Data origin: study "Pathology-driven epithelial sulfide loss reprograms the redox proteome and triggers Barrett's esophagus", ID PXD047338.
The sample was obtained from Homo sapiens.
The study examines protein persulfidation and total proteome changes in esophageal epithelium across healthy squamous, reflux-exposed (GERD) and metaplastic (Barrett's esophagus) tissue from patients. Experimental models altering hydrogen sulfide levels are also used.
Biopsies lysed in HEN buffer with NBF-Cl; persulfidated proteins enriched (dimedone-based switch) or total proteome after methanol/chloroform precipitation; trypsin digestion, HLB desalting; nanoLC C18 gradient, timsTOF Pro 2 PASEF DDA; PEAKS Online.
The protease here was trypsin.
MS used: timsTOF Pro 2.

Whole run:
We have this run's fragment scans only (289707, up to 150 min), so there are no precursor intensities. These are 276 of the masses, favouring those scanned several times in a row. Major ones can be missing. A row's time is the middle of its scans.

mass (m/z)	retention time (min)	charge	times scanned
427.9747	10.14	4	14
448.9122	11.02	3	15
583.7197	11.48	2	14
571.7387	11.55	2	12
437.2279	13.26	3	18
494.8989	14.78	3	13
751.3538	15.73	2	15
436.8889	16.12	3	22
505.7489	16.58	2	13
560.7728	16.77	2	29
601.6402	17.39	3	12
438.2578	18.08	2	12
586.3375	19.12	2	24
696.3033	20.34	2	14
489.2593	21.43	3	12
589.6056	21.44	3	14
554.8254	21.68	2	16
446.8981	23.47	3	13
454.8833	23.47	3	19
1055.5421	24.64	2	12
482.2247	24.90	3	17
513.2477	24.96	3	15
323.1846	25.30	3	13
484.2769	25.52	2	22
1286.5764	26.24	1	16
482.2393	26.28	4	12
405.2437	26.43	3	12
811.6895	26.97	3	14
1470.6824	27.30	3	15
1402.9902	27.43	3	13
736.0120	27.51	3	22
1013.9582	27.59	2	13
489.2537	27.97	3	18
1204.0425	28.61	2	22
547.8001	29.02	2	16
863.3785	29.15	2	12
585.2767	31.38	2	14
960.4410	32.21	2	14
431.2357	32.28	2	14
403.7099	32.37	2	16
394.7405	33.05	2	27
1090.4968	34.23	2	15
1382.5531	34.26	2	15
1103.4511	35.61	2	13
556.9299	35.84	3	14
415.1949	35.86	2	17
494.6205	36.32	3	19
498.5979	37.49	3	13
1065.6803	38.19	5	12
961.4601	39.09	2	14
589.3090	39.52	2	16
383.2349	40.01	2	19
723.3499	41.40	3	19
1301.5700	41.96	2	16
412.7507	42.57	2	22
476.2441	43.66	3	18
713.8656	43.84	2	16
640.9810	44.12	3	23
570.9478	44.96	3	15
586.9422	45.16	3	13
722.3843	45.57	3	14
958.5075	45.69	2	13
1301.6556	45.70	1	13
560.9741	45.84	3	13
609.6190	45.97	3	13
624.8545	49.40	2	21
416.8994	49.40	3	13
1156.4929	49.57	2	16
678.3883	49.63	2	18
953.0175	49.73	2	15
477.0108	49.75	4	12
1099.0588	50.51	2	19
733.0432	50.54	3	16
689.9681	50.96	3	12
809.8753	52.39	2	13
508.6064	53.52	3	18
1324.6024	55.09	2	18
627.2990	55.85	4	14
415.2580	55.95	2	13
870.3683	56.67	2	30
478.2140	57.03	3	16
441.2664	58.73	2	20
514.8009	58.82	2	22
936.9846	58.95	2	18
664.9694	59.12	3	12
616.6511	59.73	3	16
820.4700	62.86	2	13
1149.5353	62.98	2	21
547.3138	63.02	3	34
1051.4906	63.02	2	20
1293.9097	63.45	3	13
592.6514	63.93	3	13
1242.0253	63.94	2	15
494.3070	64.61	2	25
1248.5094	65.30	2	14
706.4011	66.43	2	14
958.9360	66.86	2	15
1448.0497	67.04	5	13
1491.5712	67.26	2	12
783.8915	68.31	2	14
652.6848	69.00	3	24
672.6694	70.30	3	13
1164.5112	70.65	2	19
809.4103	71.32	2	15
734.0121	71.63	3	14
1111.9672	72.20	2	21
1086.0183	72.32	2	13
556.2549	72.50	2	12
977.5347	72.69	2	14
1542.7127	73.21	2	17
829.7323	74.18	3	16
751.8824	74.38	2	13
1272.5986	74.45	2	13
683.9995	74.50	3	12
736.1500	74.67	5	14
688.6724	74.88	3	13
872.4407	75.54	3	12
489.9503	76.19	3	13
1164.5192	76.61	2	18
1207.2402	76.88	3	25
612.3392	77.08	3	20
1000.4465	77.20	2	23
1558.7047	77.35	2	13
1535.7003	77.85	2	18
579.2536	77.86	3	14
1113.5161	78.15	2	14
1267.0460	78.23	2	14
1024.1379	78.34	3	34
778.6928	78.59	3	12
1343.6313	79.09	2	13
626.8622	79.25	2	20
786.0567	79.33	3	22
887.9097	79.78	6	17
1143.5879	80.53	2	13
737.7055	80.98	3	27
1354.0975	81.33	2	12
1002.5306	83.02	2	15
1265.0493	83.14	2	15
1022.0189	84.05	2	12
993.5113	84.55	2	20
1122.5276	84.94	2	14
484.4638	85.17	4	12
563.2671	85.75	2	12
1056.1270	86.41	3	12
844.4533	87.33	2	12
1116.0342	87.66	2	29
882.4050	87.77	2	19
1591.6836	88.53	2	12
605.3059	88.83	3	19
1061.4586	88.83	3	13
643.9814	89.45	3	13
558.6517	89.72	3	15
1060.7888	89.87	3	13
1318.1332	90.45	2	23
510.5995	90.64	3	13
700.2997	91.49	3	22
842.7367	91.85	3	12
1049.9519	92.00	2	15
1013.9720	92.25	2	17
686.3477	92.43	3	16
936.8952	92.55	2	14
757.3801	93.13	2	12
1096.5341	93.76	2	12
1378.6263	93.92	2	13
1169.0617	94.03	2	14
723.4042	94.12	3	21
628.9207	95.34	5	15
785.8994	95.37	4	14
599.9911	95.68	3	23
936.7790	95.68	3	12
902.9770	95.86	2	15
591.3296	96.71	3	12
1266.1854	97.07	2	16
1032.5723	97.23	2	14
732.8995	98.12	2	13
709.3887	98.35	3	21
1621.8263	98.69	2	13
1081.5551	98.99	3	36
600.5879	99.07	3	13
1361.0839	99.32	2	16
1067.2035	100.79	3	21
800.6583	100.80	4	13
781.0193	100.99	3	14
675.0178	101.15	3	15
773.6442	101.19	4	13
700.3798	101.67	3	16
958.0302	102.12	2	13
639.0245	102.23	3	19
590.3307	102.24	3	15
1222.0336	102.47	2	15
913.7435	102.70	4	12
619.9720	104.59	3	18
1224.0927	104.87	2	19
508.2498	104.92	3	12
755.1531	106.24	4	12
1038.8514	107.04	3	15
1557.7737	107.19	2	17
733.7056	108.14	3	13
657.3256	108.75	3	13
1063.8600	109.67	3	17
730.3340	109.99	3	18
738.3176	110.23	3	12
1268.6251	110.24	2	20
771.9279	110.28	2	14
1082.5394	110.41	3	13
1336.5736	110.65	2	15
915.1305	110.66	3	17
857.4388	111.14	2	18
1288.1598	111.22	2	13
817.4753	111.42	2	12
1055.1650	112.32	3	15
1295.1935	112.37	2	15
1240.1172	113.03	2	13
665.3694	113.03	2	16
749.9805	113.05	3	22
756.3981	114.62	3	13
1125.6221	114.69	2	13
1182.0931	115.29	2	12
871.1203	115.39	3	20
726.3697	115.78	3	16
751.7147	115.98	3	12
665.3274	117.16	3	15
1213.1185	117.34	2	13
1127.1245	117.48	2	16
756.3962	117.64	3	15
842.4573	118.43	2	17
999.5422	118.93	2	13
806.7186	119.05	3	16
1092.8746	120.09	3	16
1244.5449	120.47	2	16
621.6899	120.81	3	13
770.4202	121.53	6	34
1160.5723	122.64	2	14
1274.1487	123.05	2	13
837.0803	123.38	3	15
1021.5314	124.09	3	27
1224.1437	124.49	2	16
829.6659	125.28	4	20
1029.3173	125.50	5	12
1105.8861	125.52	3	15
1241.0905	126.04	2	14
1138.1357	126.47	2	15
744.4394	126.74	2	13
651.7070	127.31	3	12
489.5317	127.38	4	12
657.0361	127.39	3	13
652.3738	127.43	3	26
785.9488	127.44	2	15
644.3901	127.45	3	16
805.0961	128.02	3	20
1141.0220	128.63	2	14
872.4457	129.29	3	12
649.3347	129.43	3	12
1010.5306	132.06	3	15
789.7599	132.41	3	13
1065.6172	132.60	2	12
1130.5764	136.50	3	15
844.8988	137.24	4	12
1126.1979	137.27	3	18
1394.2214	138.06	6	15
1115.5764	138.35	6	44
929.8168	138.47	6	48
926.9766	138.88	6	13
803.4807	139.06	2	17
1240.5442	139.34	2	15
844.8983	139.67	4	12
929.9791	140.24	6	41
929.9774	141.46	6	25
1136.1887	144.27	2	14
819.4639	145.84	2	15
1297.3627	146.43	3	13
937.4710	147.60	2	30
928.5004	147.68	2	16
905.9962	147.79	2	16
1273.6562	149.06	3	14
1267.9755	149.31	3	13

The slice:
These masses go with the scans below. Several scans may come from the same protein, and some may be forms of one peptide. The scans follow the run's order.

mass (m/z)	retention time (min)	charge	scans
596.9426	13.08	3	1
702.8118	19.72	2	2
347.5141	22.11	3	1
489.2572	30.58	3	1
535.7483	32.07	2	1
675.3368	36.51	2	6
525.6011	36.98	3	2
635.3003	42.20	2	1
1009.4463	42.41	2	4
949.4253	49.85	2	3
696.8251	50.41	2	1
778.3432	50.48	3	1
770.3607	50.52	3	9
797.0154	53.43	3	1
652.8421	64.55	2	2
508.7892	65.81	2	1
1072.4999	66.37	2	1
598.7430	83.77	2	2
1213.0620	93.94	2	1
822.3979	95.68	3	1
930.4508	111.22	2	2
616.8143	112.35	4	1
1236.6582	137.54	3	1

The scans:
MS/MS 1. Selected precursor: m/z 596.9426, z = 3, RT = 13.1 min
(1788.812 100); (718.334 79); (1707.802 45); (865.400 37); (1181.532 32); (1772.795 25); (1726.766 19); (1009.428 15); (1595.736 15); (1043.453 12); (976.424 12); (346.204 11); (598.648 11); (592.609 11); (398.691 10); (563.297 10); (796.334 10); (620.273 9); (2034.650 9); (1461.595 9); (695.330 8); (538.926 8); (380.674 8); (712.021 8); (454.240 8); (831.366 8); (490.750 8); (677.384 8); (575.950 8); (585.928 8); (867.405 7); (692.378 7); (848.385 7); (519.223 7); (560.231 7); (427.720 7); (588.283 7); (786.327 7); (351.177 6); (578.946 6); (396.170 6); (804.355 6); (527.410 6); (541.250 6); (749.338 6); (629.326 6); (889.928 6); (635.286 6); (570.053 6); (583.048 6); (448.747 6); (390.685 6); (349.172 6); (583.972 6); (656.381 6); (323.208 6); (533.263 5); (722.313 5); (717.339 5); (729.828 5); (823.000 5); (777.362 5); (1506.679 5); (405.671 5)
Candidate: KYKDM(ox)NQFGEGEQAK, probability 90%
Source protein: Vigilin (HDLBP, Q00341)
Fragment matches: y3+ at 346.20 | b6++ at 398.69 | b10-H2O++ at 620.27 | y13-CH4SO++ at 717.34 | y7+ at 718.33 | b12++ at 722.31 | y13++ at 749.34 | y8-NH3+ at 848.39 | y8+ at 865.40 | y9-NH3+ at 976.42 | precursor+ at 1788.81

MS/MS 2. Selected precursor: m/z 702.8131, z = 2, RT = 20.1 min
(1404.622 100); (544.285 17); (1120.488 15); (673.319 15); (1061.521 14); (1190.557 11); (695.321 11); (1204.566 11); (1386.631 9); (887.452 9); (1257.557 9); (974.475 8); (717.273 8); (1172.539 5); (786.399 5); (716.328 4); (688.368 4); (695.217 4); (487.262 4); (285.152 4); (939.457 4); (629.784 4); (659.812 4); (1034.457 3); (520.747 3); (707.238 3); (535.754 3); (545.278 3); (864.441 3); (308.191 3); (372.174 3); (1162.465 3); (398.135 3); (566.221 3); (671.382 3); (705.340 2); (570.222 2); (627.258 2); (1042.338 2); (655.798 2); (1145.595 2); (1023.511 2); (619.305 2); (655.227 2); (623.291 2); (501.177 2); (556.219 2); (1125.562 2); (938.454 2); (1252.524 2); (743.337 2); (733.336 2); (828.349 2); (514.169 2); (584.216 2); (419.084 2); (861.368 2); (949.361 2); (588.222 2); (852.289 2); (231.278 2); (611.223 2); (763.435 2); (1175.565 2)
Candidate: FHSTEDPETVDK, probability 90%
Source protein: Transmembrane protease serine 11E (TMPRSS11E, Q9UL52)
Fragment matches: b3+ at 372.17 | b6+ at 717.27 | y10+ at 1120.49 | y11+ at 1257.56 | precursor+ at 1404.62
Apparently also in the isolation window: SQESSTLEGGPSAR, charge 2, m/z 703.33; its peaks: y5+ at 487.26 | y6+ at 544.29 | b7+ at 733.34 | y9+ at 887.45 | y11+ at 1061.52 | y12+ at 1190.56

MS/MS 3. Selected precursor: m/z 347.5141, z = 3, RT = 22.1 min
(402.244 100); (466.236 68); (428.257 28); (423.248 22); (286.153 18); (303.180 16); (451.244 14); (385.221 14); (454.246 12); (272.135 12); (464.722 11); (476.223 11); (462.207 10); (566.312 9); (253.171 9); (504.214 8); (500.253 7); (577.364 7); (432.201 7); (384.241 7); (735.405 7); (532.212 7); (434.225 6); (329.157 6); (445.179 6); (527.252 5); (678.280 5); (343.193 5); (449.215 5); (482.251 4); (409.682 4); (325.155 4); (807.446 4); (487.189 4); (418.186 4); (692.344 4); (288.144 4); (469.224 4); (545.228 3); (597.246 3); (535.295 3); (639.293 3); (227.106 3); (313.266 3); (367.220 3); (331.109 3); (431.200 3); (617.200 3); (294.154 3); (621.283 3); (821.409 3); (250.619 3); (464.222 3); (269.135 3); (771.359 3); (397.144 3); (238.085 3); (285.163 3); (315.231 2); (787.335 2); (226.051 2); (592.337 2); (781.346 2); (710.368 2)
Candidate: IRDW(kyn)YQR, probability 90%
Source protein: Keratin, type I cytoskeletal 14 (KRT14, P02533) (or a close relative), a common contaminant
Fragment matches: y2-NH3+ at 286.15 | y2+ at 303.18 | b3+ at 385.22 | y3-NH3+ at 449.22 | internal RDW(kyn) at 462.21 | y6++ at 464.22 | y3+ at 466.24 | y4-NH3+ at 639.29

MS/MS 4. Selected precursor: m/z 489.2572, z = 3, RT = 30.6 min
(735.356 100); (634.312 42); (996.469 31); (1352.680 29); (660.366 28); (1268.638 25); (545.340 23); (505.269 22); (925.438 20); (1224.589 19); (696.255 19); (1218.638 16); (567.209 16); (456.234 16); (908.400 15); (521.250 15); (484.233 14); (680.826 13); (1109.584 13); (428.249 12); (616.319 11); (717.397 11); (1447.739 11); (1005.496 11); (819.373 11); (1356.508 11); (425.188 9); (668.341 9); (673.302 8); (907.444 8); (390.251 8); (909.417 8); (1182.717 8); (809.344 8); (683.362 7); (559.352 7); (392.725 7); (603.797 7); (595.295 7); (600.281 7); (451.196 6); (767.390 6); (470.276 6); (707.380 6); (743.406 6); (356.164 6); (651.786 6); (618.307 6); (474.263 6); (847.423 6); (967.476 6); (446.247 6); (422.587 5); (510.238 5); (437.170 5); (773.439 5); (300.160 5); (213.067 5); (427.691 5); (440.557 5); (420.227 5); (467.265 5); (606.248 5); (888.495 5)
Candidate: IKDIAW(kyn)TEDSKR, probability 90%
Source protein: WD repeat-containing protein 1 (WDR1, O75083)
Fragment matches: y3+ at 390.25 | internal KDIA at 428.25 | y4+ at 505.27 | y10-H2O++ at 603.80 | y5+ at 634.31 | y11-NH3++ at 668.34 | y6+ at 735.36 | y7-H2O+ at 907.44 | y7-NH3+ at 908.40 | y7+ at 925.44 | y8+ at 996.47 | y10+ at 1224.59 | y11+ at 1352.68

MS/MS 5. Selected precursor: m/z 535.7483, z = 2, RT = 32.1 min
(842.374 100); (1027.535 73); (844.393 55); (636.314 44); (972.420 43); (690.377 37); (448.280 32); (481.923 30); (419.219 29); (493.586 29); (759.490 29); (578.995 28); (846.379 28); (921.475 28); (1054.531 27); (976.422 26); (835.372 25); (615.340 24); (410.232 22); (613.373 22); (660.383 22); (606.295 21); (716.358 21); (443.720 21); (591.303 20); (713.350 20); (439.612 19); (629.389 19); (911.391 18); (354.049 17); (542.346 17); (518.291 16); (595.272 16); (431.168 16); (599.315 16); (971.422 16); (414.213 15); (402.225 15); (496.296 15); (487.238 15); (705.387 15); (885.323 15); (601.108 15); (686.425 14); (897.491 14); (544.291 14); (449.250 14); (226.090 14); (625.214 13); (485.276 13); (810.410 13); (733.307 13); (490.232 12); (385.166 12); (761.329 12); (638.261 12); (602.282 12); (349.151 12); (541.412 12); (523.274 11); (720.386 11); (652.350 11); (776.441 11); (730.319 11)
Candidate: VEGGFDQYR, probability 60% / other, probability 40%
Source protein: ATP-binding cassette sub-family F member 3 (ABCF3, Q9NUQ8), if the peptide is right
Fragment matches: b5+ at 490.23 | b7+ at 733.31 | y7+ at 842.37 | y8+ at 971.42

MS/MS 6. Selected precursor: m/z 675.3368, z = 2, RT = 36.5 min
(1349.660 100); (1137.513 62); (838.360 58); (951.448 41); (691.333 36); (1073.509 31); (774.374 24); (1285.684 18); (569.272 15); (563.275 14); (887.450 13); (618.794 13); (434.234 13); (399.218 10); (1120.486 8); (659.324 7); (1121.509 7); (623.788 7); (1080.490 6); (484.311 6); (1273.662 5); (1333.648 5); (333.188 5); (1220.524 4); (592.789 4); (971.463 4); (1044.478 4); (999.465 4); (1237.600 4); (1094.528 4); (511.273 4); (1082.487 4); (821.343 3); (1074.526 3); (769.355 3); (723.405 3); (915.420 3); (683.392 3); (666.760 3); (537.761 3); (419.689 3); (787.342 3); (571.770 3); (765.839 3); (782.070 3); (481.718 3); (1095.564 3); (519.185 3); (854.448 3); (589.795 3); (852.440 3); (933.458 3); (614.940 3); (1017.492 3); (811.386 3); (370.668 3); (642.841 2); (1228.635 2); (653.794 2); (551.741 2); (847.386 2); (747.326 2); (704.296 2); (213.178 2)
Candidate: LVGEIM(ox)QETGTR, probability 99%
Source protein: Vigilin (HDLBP, Q00341)
Fragment matches: y3+ at 333.19 | b4+ at 399.22 | y7++ at 419.69 | y4+ at 434.23 | y5+ at 563.28 | y10++ at 569.27 | y11++ at 618.79 | y6+ at 691.33 | y7-CH4SO+ at 774.37 | y7-NH3+ at 821.34 | y7+ at 838.36 | b8-CH4SO+ at 852.44 | y8-CH4SO+ at 887.45 | y8-H2O+ at 933.46 | y8+ at 951.45 | b9-H2O+ at 999.47 | b9+ at 1017.49 | y10-CH4SO+ at 1073.51 | b10+ at 1074.53 | y9+ at 1080.49 | y10-NH3+ at 1120.49 | y10+ at 1137.51 | precursor+ at 1349.66

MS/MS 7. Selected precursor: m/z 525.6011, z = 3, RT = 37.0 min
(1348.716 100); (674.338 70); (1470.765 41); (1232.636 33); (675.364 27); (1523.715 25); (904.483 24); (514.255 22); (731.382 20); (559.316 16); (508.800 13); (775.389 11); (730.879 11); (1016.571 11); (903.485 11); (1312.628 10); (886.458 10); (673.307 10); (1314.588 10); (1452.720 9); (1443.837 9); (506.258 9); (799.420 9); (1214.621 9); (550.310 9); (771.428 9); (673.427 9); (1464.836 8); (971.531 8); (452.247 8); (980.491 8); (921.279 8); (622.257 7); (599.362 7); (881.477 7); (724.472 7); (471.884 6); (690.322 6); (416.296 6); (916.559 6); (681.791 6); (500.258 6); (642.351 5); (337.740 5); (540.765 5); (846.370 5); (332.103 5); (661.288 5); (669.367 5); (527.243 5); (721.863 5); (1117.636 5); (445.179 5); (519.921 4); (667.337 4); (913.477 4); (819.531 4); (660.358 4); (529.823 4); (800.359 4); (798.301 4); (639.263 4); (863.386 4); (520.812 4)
Candidate: NLDDTIDDEKLRK, probability 99%
Source protein: Polyadenylate-binding protein 4 (PABPC4, Q13310)
Fragment matches: y3+ at 416.30 | y7++ at 452.25 | precursor-NH3+++ at 519.92 | y9-H2O++ at 550.31 | y9++ at 559.32 | y5+ at 673.43 | y11++ at 674.34 | y12++ at 730.88 | y6-NH3+ at 771.43 | y7-NH3+ at 886.46 | y7+ at 903.49 | y8+ at 1016.57 | y10-H2O+ at 1214.62 | y10+ at 1232.64

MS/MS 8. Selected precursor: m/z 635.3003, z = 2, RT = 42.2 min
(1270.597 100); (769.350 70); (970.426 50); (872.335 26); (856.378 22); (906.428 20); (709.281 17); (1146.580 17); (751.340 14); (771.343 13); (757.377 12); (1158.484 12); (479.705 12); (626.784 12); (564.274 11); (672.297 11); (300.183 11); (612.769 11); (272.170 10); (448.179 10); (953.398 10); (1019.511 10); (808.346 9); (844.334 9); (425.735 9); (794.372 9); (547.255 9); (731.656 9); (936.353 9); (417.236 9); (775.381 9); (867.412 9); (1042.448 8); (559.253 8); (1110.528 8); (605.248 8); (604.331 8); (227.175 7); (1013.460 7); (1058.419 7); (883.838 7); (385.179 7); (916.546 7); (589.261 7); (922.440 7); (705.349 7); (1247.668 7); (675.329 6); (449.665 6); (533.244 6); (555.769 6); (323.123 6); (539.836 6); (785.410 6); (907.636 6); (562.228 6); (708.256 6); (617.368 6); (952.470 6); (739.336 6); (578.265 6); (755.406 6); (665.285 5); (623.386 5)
Candidate: WLNSPNTYM(ox)K, probability 90%
Source protein: Gamma-adducin (ADD3, Q9UEY8)
Fragment matches: y6++ at 385.18 | precursor-NH3++ at 626.78 | y5+ at 672.30 | y6-CH4SO+ at 705.35 | y6-H2O+ at 751.34 | y6+ at 769.35 | y7+ at 856.38 | y8-CH4SO+ at 906.43 | y8-NH3+ at 953.40 | y8+ at 970.43 | y9-CH4SO+ at 1019.51

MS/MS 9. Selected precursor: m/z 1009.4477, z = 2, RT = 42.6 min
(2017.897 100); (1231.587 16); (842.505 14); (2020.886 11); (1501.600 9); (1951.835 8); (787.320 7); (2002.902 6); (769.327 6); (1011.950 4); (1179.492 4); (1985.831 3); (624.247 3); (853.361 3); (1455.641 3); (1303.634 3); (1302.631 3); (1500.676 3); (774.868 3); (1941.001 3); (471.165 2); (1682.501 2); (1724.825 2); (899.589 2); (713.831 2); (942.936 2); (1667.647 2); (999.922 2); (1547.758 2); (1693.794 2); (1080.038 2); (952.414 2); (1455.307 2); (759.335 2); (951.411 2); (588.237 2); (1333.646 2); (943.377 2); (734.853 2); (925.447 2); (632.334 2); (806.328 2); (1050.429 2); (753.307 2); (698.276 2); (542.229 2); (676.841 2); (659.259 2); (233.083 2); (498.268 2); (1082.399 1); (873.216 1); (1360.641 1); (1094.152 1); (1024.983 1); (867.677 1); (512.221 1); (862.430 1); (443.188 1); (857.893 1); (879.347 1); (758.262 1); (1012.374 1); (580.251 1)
Candidate: GSYYSTGAPSGQTELSQER, probability 90%
Source protein: Transcription factor Gibbin (AHDC1, Q5TGY3)
Fragment matches: y5+ at 632.33 | b6+ at 659.26 | b7-H2O+ at 698.28 | b8-H2O+ at 769.33 | b8+ at 787.32 | y7+ at 862.43 | y11+ at 1231.59 | y12+ at 1302.63 | y12+ iso1 at 1303.63 | y15+ at 1547.76 | y16-NH3+ at 1693.79 | precursor+ at 2017.90

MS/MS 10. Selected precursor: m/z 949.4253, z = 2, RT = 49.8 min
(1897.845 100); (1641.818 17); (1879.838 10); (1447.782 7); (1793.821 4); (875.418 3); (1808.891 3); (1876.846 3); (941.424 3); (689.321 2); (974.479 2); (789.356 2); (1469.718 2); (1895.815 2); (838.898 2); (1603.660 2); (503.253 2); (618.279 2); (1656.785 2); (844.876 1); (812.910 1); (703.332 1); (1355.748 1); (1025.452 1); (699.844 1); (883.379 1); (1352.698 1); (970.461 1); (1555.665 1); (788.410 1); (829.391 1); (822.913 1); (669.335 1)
Candidate: unidentified

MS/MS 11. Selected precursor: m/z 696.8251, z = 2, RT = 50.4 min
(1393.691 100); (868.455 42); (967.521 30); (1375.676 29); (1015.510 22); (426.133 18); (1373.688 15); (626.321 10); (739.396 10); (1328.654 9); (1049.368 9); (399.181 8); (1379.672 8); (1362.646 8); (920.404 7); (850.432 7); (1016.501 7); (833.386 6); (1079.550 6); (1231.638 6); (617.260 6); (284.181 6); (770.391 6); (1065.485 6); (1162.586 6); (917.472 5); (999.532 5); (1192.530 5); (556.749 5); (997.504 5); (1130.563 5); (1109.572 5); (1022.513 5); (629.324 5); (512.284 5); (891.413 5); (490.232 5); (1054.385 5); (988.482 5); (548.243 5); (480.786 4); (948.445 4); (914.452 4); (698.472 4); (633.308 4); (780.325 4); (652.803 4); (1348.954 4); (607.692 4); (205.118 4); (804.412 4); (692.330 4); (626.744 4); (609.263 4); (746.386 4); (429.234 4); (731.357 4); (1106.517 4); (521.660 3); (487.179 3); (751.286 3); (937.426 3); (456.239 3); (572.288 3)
Candidate: M(ox)DYVEINIDHK, probability 99%
Source protein: Vigilin (HDLBP, Q00341)
Fragment matches: b3+ at 426.13 | y4+ at 512.28 | y5+ at 626.32 | y6+ at 739.40 | y7-H2O+ at 850.43 | y7+ at 868.46 | y8+ at 967.52 | y9+ at 1130.56

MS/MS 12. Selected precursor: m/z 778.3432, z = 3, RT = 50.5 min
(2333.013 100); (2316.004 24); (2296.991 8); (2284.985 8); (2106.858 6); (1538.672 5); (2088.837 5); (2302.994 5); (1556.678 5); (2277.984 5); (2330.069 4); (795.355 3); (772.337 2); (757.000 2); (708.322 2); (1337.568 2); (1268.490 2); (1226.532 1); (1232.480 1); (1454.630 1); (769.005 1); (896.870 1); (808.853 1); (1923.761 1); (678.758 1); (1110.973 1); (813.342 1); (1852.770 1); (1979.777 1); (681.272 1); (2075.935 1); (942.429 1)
Candidate: LLEGEDAHLSSSQFSSGSQSSR and an aluminium ion in place of three protons (+23.958 Da), position not fixed by the fragments, probability 40% / other, probability 60%
Source protein: Keratin, type I cytoskeletal 14 (KRT14, P02533) (or a close relative), a common contaminant, if the peptide is right
Fragment matches: b6+ at 681.27 | y7+ at 708.32 | precursor-H2O+++ at 772.34 | y8+ at 795.36 | b15++ at 813.34 | y9+ at 942.43 | y12-H2O+ at 1226.53 | b14+ at 1538.67 | y20-H2O+ at 2088.84 | y20+ at 2106.86 | precursor+ at 2333.01

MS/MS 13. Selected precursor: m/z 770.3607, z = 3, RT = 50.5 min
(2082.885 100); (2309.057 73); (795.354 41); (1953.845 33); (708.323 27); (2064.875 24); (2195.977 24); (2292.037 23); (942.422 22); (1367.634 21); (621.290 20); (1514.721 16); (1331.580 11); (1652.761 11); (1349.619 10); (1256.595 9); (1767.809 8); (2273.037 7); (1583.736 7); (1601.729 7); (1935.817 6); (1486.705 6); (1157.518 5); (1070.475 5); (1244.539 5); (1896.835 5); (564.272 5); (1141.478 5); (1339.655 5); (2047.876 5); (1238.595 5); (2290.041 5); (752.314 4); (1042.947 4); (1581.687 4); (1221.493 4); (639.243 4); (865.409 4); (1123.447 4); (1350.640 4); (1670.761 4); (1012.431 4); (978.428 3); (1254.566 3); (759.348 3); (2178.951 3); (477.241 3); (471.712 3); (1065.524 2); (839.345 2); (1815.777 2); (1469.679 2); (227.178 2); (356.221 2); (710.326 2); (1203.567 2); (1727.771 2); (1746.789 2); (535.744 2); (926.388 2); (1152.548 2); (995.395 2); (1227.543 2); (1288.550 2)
Candidate: LLEGEDAHLSSSQFSSGSQSSR, probability 99%
Source protein: Keratin, type I cytoskeletal 14 (KRT14, P02533) (or a close relative), a common contaminant
Fragment matches: b2+ at 227.18 | b3+ at 356.22 | y9++ at 471.71 | y4+ at 477.24 | y10++ at 535.74 | y5+ at 564.27 | y6+ at 621.29 | y7+ at 708.32 | b7-H2O+ at 710.33 | y8+ at 795.35 | b8+ at 865.41 | y9+ at 942.42 | b10+ at 1065.52 | y10+ at 1070.48 | b11+ at 1152.55 | y11+ at 1157.52 | y12-NH3+ at 1227.54 | y12+ at 1244.54 | y13+ at 1331.58 | b13-H2O+ at 1349.62 | b13-NH3+ at 1350.64 | b13+ at 1367.63 | a14+ at 1486.71 | b14+ at 1514.72 | b15-H2O+ at 1583.74 | b15+ at 1601.73 | y16+ at 1652.76 | b16-H2O+ at 1670.76 | b17-H2O+ at 1727.77 | y17+ at 1767.81 | b18-NH3+ at 1815.78 | y18+ at 1896.84 | y19-H2O+ at 1935.82 | y19+ at 1953.85 | y20-H2O+ at 2064.88 | y20+ at 2082.89 | y21-NH3+ at 2178.95 | y21+ at 2195.98 | precursor+ at 2309.06

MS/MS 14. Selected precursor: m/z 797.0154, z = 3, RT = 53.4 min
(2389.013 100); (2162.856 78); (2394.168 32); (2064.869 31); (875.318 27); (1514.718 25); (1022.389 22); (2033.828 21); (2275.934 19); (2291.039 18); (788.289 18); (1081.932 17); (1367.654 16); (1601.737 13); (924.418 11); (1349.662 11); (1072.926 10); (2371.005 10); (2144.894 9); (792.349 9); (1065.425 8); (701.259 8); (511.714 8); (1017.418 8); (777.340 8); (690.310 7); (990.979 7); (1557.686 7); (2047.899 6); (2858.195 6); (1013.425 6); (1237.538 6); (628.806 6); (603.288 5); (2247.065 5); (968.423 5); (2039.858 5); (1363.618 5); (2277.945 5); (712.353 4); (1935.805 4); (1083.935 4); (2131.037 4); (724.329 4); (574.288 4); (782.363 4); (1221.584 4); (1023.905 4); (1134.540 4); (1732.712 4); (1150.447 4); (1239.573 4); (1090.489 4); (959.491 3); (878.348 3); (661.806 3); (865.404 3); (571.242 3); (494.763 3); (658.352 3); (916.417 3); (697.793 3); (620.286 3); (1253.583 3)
Candidate: LLEGEDAHLSSSQFSSGSQS(ph)SR, probability 35% / LLEGEDAHLSSSQFSSGSQSS(ph)R, probability 35% / LLEGEDAHLSSSQFSSGS(ph)QSSR, probability 25%
Source protein: Keratin, type I cytoskeletal 14 (KRT14, P02533) (or a close relative), a common contaminant
Fragment matches, assuming the first: y6-H3PO4+ at 603.29 | b12++ at 620.29 | y7-H3PO4+ at 690.31 | y6+ at 701.26 | y8-H3PO4+ at 777.34 | y15-H3PO4++ at 782.36 | y7+ at 788.29 | b8+ at 865.40 | y8+ at 875.32 | y9-H3PO4+ at 924.42 | y19-H3PO4++ at 968.42 | y19++ at 1017.42 | y9+ at 1022.39 | y20-H2O++ at 1072.93 | y20++ at 1081.93 | b11-H2O+ at 1134.54 | y10+ at 1150.45 | b12-H2O+ at 1221.58 | b12+ at 1239.57 | b13+ at 1367.65 | b14+ at 1514.72 | b15+ at 1601.74 | y16+ at 1732.71 | y19-H3PO4+ at 1935.81 | y19+ at 2033.83 | y20-H3PO4+ at 2064.87 | y20+ at 2162.86 | y21+ at 2275.93 | precursor+ at 2389.01

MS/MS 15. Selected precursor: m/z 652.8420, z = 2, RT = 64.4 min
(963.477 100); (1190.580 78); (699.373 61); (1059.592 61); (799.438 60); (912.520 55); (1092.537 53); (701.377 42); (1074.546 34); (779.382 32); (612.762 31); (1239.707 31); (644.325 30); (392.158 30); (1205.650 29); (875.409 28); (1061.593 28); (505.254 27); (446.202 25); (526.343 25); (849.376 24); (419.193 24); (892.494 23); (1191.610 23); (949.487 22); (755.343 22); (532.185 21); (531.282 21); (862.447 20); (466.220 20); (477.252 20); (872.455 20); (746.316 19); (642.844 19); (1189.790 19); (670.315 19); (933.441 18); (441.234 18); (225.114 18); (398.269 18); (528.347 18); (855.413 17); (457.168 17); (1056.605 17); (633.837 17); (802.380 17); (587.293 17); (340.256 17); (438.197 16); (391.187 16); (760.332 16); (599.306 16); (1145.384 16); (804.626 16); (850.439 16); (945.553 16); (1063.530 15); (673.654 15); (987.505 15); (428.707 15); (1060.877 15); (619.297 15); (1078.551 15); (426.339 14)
Candidate: none found

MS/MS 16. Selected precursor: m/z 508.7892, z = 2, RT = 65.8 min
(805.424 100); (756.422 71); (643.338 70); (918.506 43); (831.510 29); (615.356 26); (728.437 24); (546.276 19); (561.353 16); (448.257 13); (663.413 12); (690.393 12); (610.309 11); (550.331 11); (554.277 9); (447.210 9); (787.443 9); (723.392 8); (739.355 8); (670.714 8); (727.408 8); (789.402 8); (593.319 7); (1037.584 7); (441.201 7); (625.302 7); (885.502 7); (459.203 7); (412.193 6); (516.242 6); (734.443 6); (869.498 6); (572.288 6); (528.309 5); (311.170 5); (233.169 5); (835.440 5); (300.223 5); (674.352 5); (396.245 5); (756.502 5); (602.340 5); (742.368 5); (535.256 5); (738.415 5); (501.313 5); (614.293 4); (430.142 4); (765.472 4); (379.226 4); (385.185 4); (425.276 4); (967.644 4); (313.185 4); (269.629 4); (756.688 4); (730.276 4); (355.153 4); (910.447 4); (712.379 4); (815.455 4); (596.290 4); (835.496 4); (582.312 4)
Candidate: FILPVNEGK, probability 30% / other, probability 70%
Fragment matches: a2+ at 233.17 | internal PVN at 311.17 | y6+ at 643.34 | y7-H2O+ at 738.42 | y7+ at 756.42 | y8+ at 869.50

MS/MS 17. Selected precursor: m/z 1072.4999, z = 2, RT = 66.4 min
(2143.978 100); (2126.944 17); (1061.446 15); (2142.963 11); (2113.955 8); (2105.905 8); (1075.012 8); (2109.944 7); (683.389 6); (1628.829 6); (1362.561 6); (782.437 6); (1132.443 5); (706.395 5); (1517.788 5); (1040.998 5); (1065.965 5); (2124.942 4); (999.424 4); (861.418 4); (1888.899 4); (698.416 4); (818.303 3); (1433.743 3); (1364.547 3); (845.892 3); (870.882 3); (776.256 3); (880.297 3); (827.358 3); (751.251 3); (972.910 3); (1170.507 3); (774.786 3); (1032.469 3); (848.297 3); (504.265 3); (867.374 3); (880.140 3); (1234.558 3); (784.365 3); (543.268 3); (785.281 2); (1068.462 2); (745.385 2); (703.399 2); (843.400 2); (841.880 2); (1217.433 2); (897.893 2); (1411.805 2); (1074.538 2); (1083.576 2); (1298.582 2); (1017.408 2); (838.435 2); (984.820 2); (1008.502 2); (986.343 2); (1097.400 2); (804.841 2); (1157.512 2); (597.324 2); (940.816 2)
Candidate: LALEQQVETANEEM(ox)TFM(ox)K, probability 60% / other, probability 40%
Source protein: A-kinase anchor protein 9 (AKAP9, Q99996), if the peptide is right
Fragment matches: b7+ at 782.44 | y8+ at 1061.45 | b10+ at 1083.58 | y9+ at 1132.44 | y11+ at 1362.56

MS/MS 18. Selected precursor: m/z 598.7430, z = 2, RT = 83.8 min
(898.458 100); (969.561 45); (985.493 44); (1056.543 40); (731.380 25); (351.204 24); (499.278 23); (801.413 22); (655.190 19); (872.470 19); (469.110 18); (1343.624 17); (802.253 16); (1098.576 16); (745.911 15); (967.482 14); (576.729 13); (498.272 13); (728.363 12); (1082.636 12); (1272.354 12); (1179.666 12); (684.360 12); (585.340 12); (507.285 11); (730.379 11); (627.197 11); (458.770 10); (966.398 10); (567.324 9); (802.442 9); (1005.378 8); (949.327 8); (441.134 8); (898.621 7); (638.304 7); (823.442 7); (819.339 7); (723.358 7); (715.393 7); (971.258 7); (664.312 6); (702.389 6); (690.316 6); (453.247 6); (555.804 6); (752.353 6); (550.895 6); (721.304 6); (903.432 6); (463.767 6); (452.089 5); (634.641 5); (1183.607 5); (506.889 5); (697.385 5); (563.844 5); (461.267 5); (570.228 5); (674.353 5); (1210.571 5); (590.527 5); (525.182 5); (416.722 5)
Candidate: DAEEWFFTK with an aluminium ion in place of three protons (+23.958 Da); the site is not settled, probability 40% / other, probability 60%
Source protein: Keratin, type I cytoskeletal 14 (KRT14, P02533) (or a close relative), a common contaminant, if the peptide is right
Fragment matches: b4+ at 469.11 | a5+ at 627.20 | b5+ at 655.19 | y5+ at 728.36 | b6+ at 802.25 | b7+ at 949.33

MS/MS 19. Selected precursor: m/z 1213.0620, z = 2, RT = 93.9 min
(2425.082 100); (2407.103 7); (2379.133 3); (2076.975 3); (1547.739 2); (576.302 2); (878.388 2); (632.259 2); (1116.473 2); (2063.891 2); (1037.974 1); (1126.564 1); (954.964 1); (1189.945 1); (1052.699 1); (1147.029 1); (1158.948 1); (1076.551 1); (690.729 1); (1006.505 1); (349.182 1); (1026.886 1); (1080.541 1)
Candidate: SGFAGTEIDPENEELM(ox)LNISSR, probability 60% / other, probability 40%
Source protein: A-kinase anchor protein 9 (AKAP9, Q99996), if the peptide is right
Fragment matches: y3+ at 349.18 | y5+ at 576.30 | b7-H2O+ at 632.26 | b9+ at 878.39 | y13+ at 1547.74

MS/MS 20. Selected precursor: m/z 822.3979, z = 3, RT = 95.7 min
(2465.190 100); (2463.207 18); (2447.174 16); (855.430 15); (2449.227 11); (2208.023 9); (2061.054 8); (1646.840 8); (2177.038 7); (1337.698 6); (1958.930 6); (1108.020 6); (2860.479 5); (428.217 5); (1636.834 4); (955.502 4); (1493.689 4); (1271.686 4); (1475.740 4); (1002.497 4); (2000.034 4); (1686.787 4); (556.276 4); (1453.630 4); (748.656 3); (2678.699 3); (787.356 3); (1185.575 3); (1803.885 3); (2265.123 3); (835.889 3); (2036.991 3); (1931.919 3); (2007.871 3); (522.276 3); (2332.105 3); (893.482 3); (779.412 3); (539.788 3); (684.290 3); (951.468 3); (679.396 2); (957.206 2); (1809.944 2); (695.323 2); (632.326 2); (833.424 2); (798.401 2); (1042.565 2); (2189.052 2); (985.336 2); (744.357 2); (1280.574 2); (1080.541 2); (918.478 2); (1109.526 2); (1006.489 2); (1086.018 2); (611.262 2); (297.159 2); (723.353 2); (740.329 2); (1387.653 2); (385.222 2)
Candidate: EKFGAVFLWDSGSSVGEITGHNK, probability 90%
Source protein: WD repeat-containing protein 1 (WDR1, O75083)
Fragment matches: y8++ at 428.22 | b9++ at 539.79 | y5+ at 556.28 | b6+ at 632.33 | b7+ at 779.41 | y15++ at 787.36 | y7+ at 798.40 | y8+ at 855.43 | y19++ at 1002.50 | y12+ at 1185.58 | y14+ at 1387.65 | b14-H2O+ at 1493.69 | y16+ at 1686.79 | y21+ at 2208.02 | precursor+ at 2465.19

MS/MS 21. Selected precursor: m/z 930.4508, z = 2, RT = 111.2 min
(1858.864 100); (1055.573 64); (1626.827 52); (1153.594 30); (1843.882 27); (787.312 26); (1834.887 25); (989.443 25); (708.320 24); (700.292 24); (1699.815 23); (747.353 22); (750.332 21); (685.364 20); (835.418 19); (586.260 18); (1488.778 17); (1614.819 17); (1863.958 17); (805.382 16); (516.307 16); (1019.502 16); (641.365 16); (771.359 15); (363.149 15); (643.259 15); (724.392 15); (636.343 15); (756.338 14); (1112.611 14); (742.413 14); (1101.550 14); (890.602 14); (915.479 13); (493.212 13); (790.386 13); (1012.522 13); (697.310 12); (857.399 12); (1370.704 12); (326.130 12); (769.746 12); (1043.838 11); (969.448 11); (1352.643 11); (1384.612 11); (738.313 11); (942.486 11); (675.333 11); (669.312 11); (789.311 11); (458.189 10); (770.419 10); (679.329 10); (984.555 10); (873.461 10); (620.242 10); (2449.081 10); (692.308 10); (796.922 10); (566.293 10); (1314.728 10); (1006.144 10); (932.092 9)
Candidate: TPM(ox)GLLLEALGQEQEAGS, probability 90%
Source protein: PRA1 family protein 2 (PRAF2, O60831)
Fragment matches: y4+ at 363.15 | y6+ at 620.24 | internal PM(ox)GLLL at 641.37 | b7-H2O+ at 724.39 | b7+ at 742.41 | y8-H2O+ at 787.31 | b9+ at 942.49 | y10+ at 989.44 | b10+ at 1055.57 | b11+ at 1112.61 | b13-NH3+ at 1352.64 | b15+ at 1626.83

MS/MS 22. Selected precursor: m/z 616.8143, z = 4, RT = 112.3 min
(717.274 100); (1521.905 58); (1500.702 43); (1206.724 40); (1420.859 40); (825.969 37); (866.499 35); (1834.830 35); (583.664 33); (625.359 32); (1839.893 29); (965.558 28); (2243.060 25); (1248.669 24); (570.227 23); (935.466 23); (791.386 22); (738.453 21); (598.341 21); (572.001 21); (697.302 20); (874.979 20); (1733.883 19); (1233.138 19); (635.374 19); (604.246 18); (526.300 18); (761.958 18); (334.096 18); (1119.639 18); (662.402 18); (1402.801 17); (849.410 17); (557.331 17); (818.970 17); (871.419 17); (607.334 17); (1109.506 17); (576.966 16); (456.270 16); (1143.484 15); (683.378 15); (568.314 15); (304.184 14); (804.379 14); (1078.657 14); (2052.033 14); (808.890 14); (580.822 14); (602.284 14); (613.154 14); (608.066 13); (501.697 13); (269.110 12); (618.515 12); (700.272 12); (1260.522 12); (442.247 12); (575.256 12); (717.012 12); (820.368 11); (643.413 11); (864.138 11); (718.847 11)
Candidate: FHSTEDPETVDKIVQLVLHEK, probability 90%
Source protein: Transmembrane protease serine 11E (TMPRSS11E, Q9UL52)
Fragment matches: y5-H2O++ at 304.18 | y4+ at 526.30 | y5+ at 625.36 | b6+ at 717.27 | y6+ at 738.45 | b14-NH3++ at 791.39 | y14++ at 825.97 | y7+ at 866.50 | y8+ at 965.56 | y9+ at 1078.66 | b10+ at 1143.48 | y10+ at 1206.72 | y12+ at 1420.86 | y13+ at 1521.91 | b16+ at 1839.89 | b18+ at 2052.03

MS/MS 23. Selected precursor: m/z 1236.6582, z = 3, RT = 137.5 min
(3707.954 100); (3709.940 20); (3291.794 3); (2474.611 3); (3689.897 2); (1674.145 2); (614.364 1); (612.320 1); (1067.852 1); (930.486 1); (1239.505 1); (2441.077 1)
Candidate: not identified

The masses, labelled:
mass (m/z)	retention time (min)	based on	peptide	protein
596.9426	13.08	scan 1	KYKDM(ox)NQFGEGEQAK	HDLBP
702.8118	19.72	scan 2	FHSTEDPETVDK	TMPRSS11E
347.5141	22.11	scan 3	IRDW(kyn)YQR	KRT14 (or a close relative), a contaminant
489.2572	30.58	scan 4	IKDIAW(kyn)TEDSKR	WDR1
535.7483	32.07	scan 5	VEGGFDQYR (uncertain)	ABCF3, if the peptide is right
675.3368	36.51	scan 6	LVGEIM(ox)QETGTR	HDLBP
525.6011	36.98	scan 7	NLDDTIDDEKLRK	PABPC4
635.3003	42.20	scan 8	WLNSPNTYM(ox)K	ADD3
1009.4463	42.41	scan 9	GSYYSTGAPSGQTELSQER	AHDC1
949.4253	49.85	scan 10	unknown	-
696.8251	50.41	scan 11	M(ox)DYVEINIDHK	HDLBP
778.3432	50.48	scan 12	LLEGEDAHLSSSQFSSGSQSSR, carrying an aluminium ion in place of three protons (+23.958 Da) at an undetermined site (only a guess)	KRT14 (or a close relative), a contaminant, if the peptide is right
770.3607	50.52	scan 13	LLEGEDAHLSSSQFSSGSQSSR	KRT14 (or a close relative), a contaminant
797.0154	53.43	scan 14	LLEGEDAHLSSSQFSSGSQS(ph)SR (site uncertain)	KRT14 (or a close relative), a contaminant
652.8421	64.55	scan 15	unknown	-
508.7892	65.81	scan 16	FILPVNEGK (only a guess)	-
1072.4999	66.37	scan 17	LALEQQVETANEEM(ox)TFM(ox)K (uncertain)	AKAP9, if the peptide is right
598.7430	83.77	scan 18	DAEEWFFTK with an aluminium ion in place of three protons (+23.958 Da) (unlocalised) (only a guess)	KRT14 (or a close relative), a contaminant, if the peptide is right
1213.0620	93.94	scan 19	SGFAGTEIDPENEELM(ox)LNISSR (uncertain)	AKAP9, if the peptide is right
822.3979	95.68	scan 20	EKFGAVFLWDSGSSVGEITGHNK	WDR1
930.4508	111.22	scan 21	TPM(ox)GLLLEALGQEQEAGS	PRAF2
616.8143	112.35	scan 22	FHSTEDPETVDKIVQLVLHEK	TMPRSS11E
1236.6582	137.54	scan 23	unknown	-

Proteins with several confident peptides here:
- Scans 1, 6 and 11: 3 peptides of Vigilin (HDLBP, Q00341). These scans cover residues 88-102, 244-255 and 435-445 of its 1268 residues.
- Scans 2 and 22: 2 peptides of Transmembrane protease serine 11E (TMPRSS11E, Q9UL52). These scans cover residues 125-145 of its 423 residues.
- Scans 3, 13 and 14: 2 peptides of Keratin, type I cytoskeletal 14 (KRT14, P02533), a common contaminant. These scans cover residues 147-153 and 418-439 of its 472 residues. 1 of the peptides could also come from a close relative. Scans 12 and 18 may belong here too.
- Scans 4 and 20: 2 peptides of WD repeat-containing protein 1 (WDR1, O75083). These scans cover residues 105-116 and 125-147 of its 606 residues.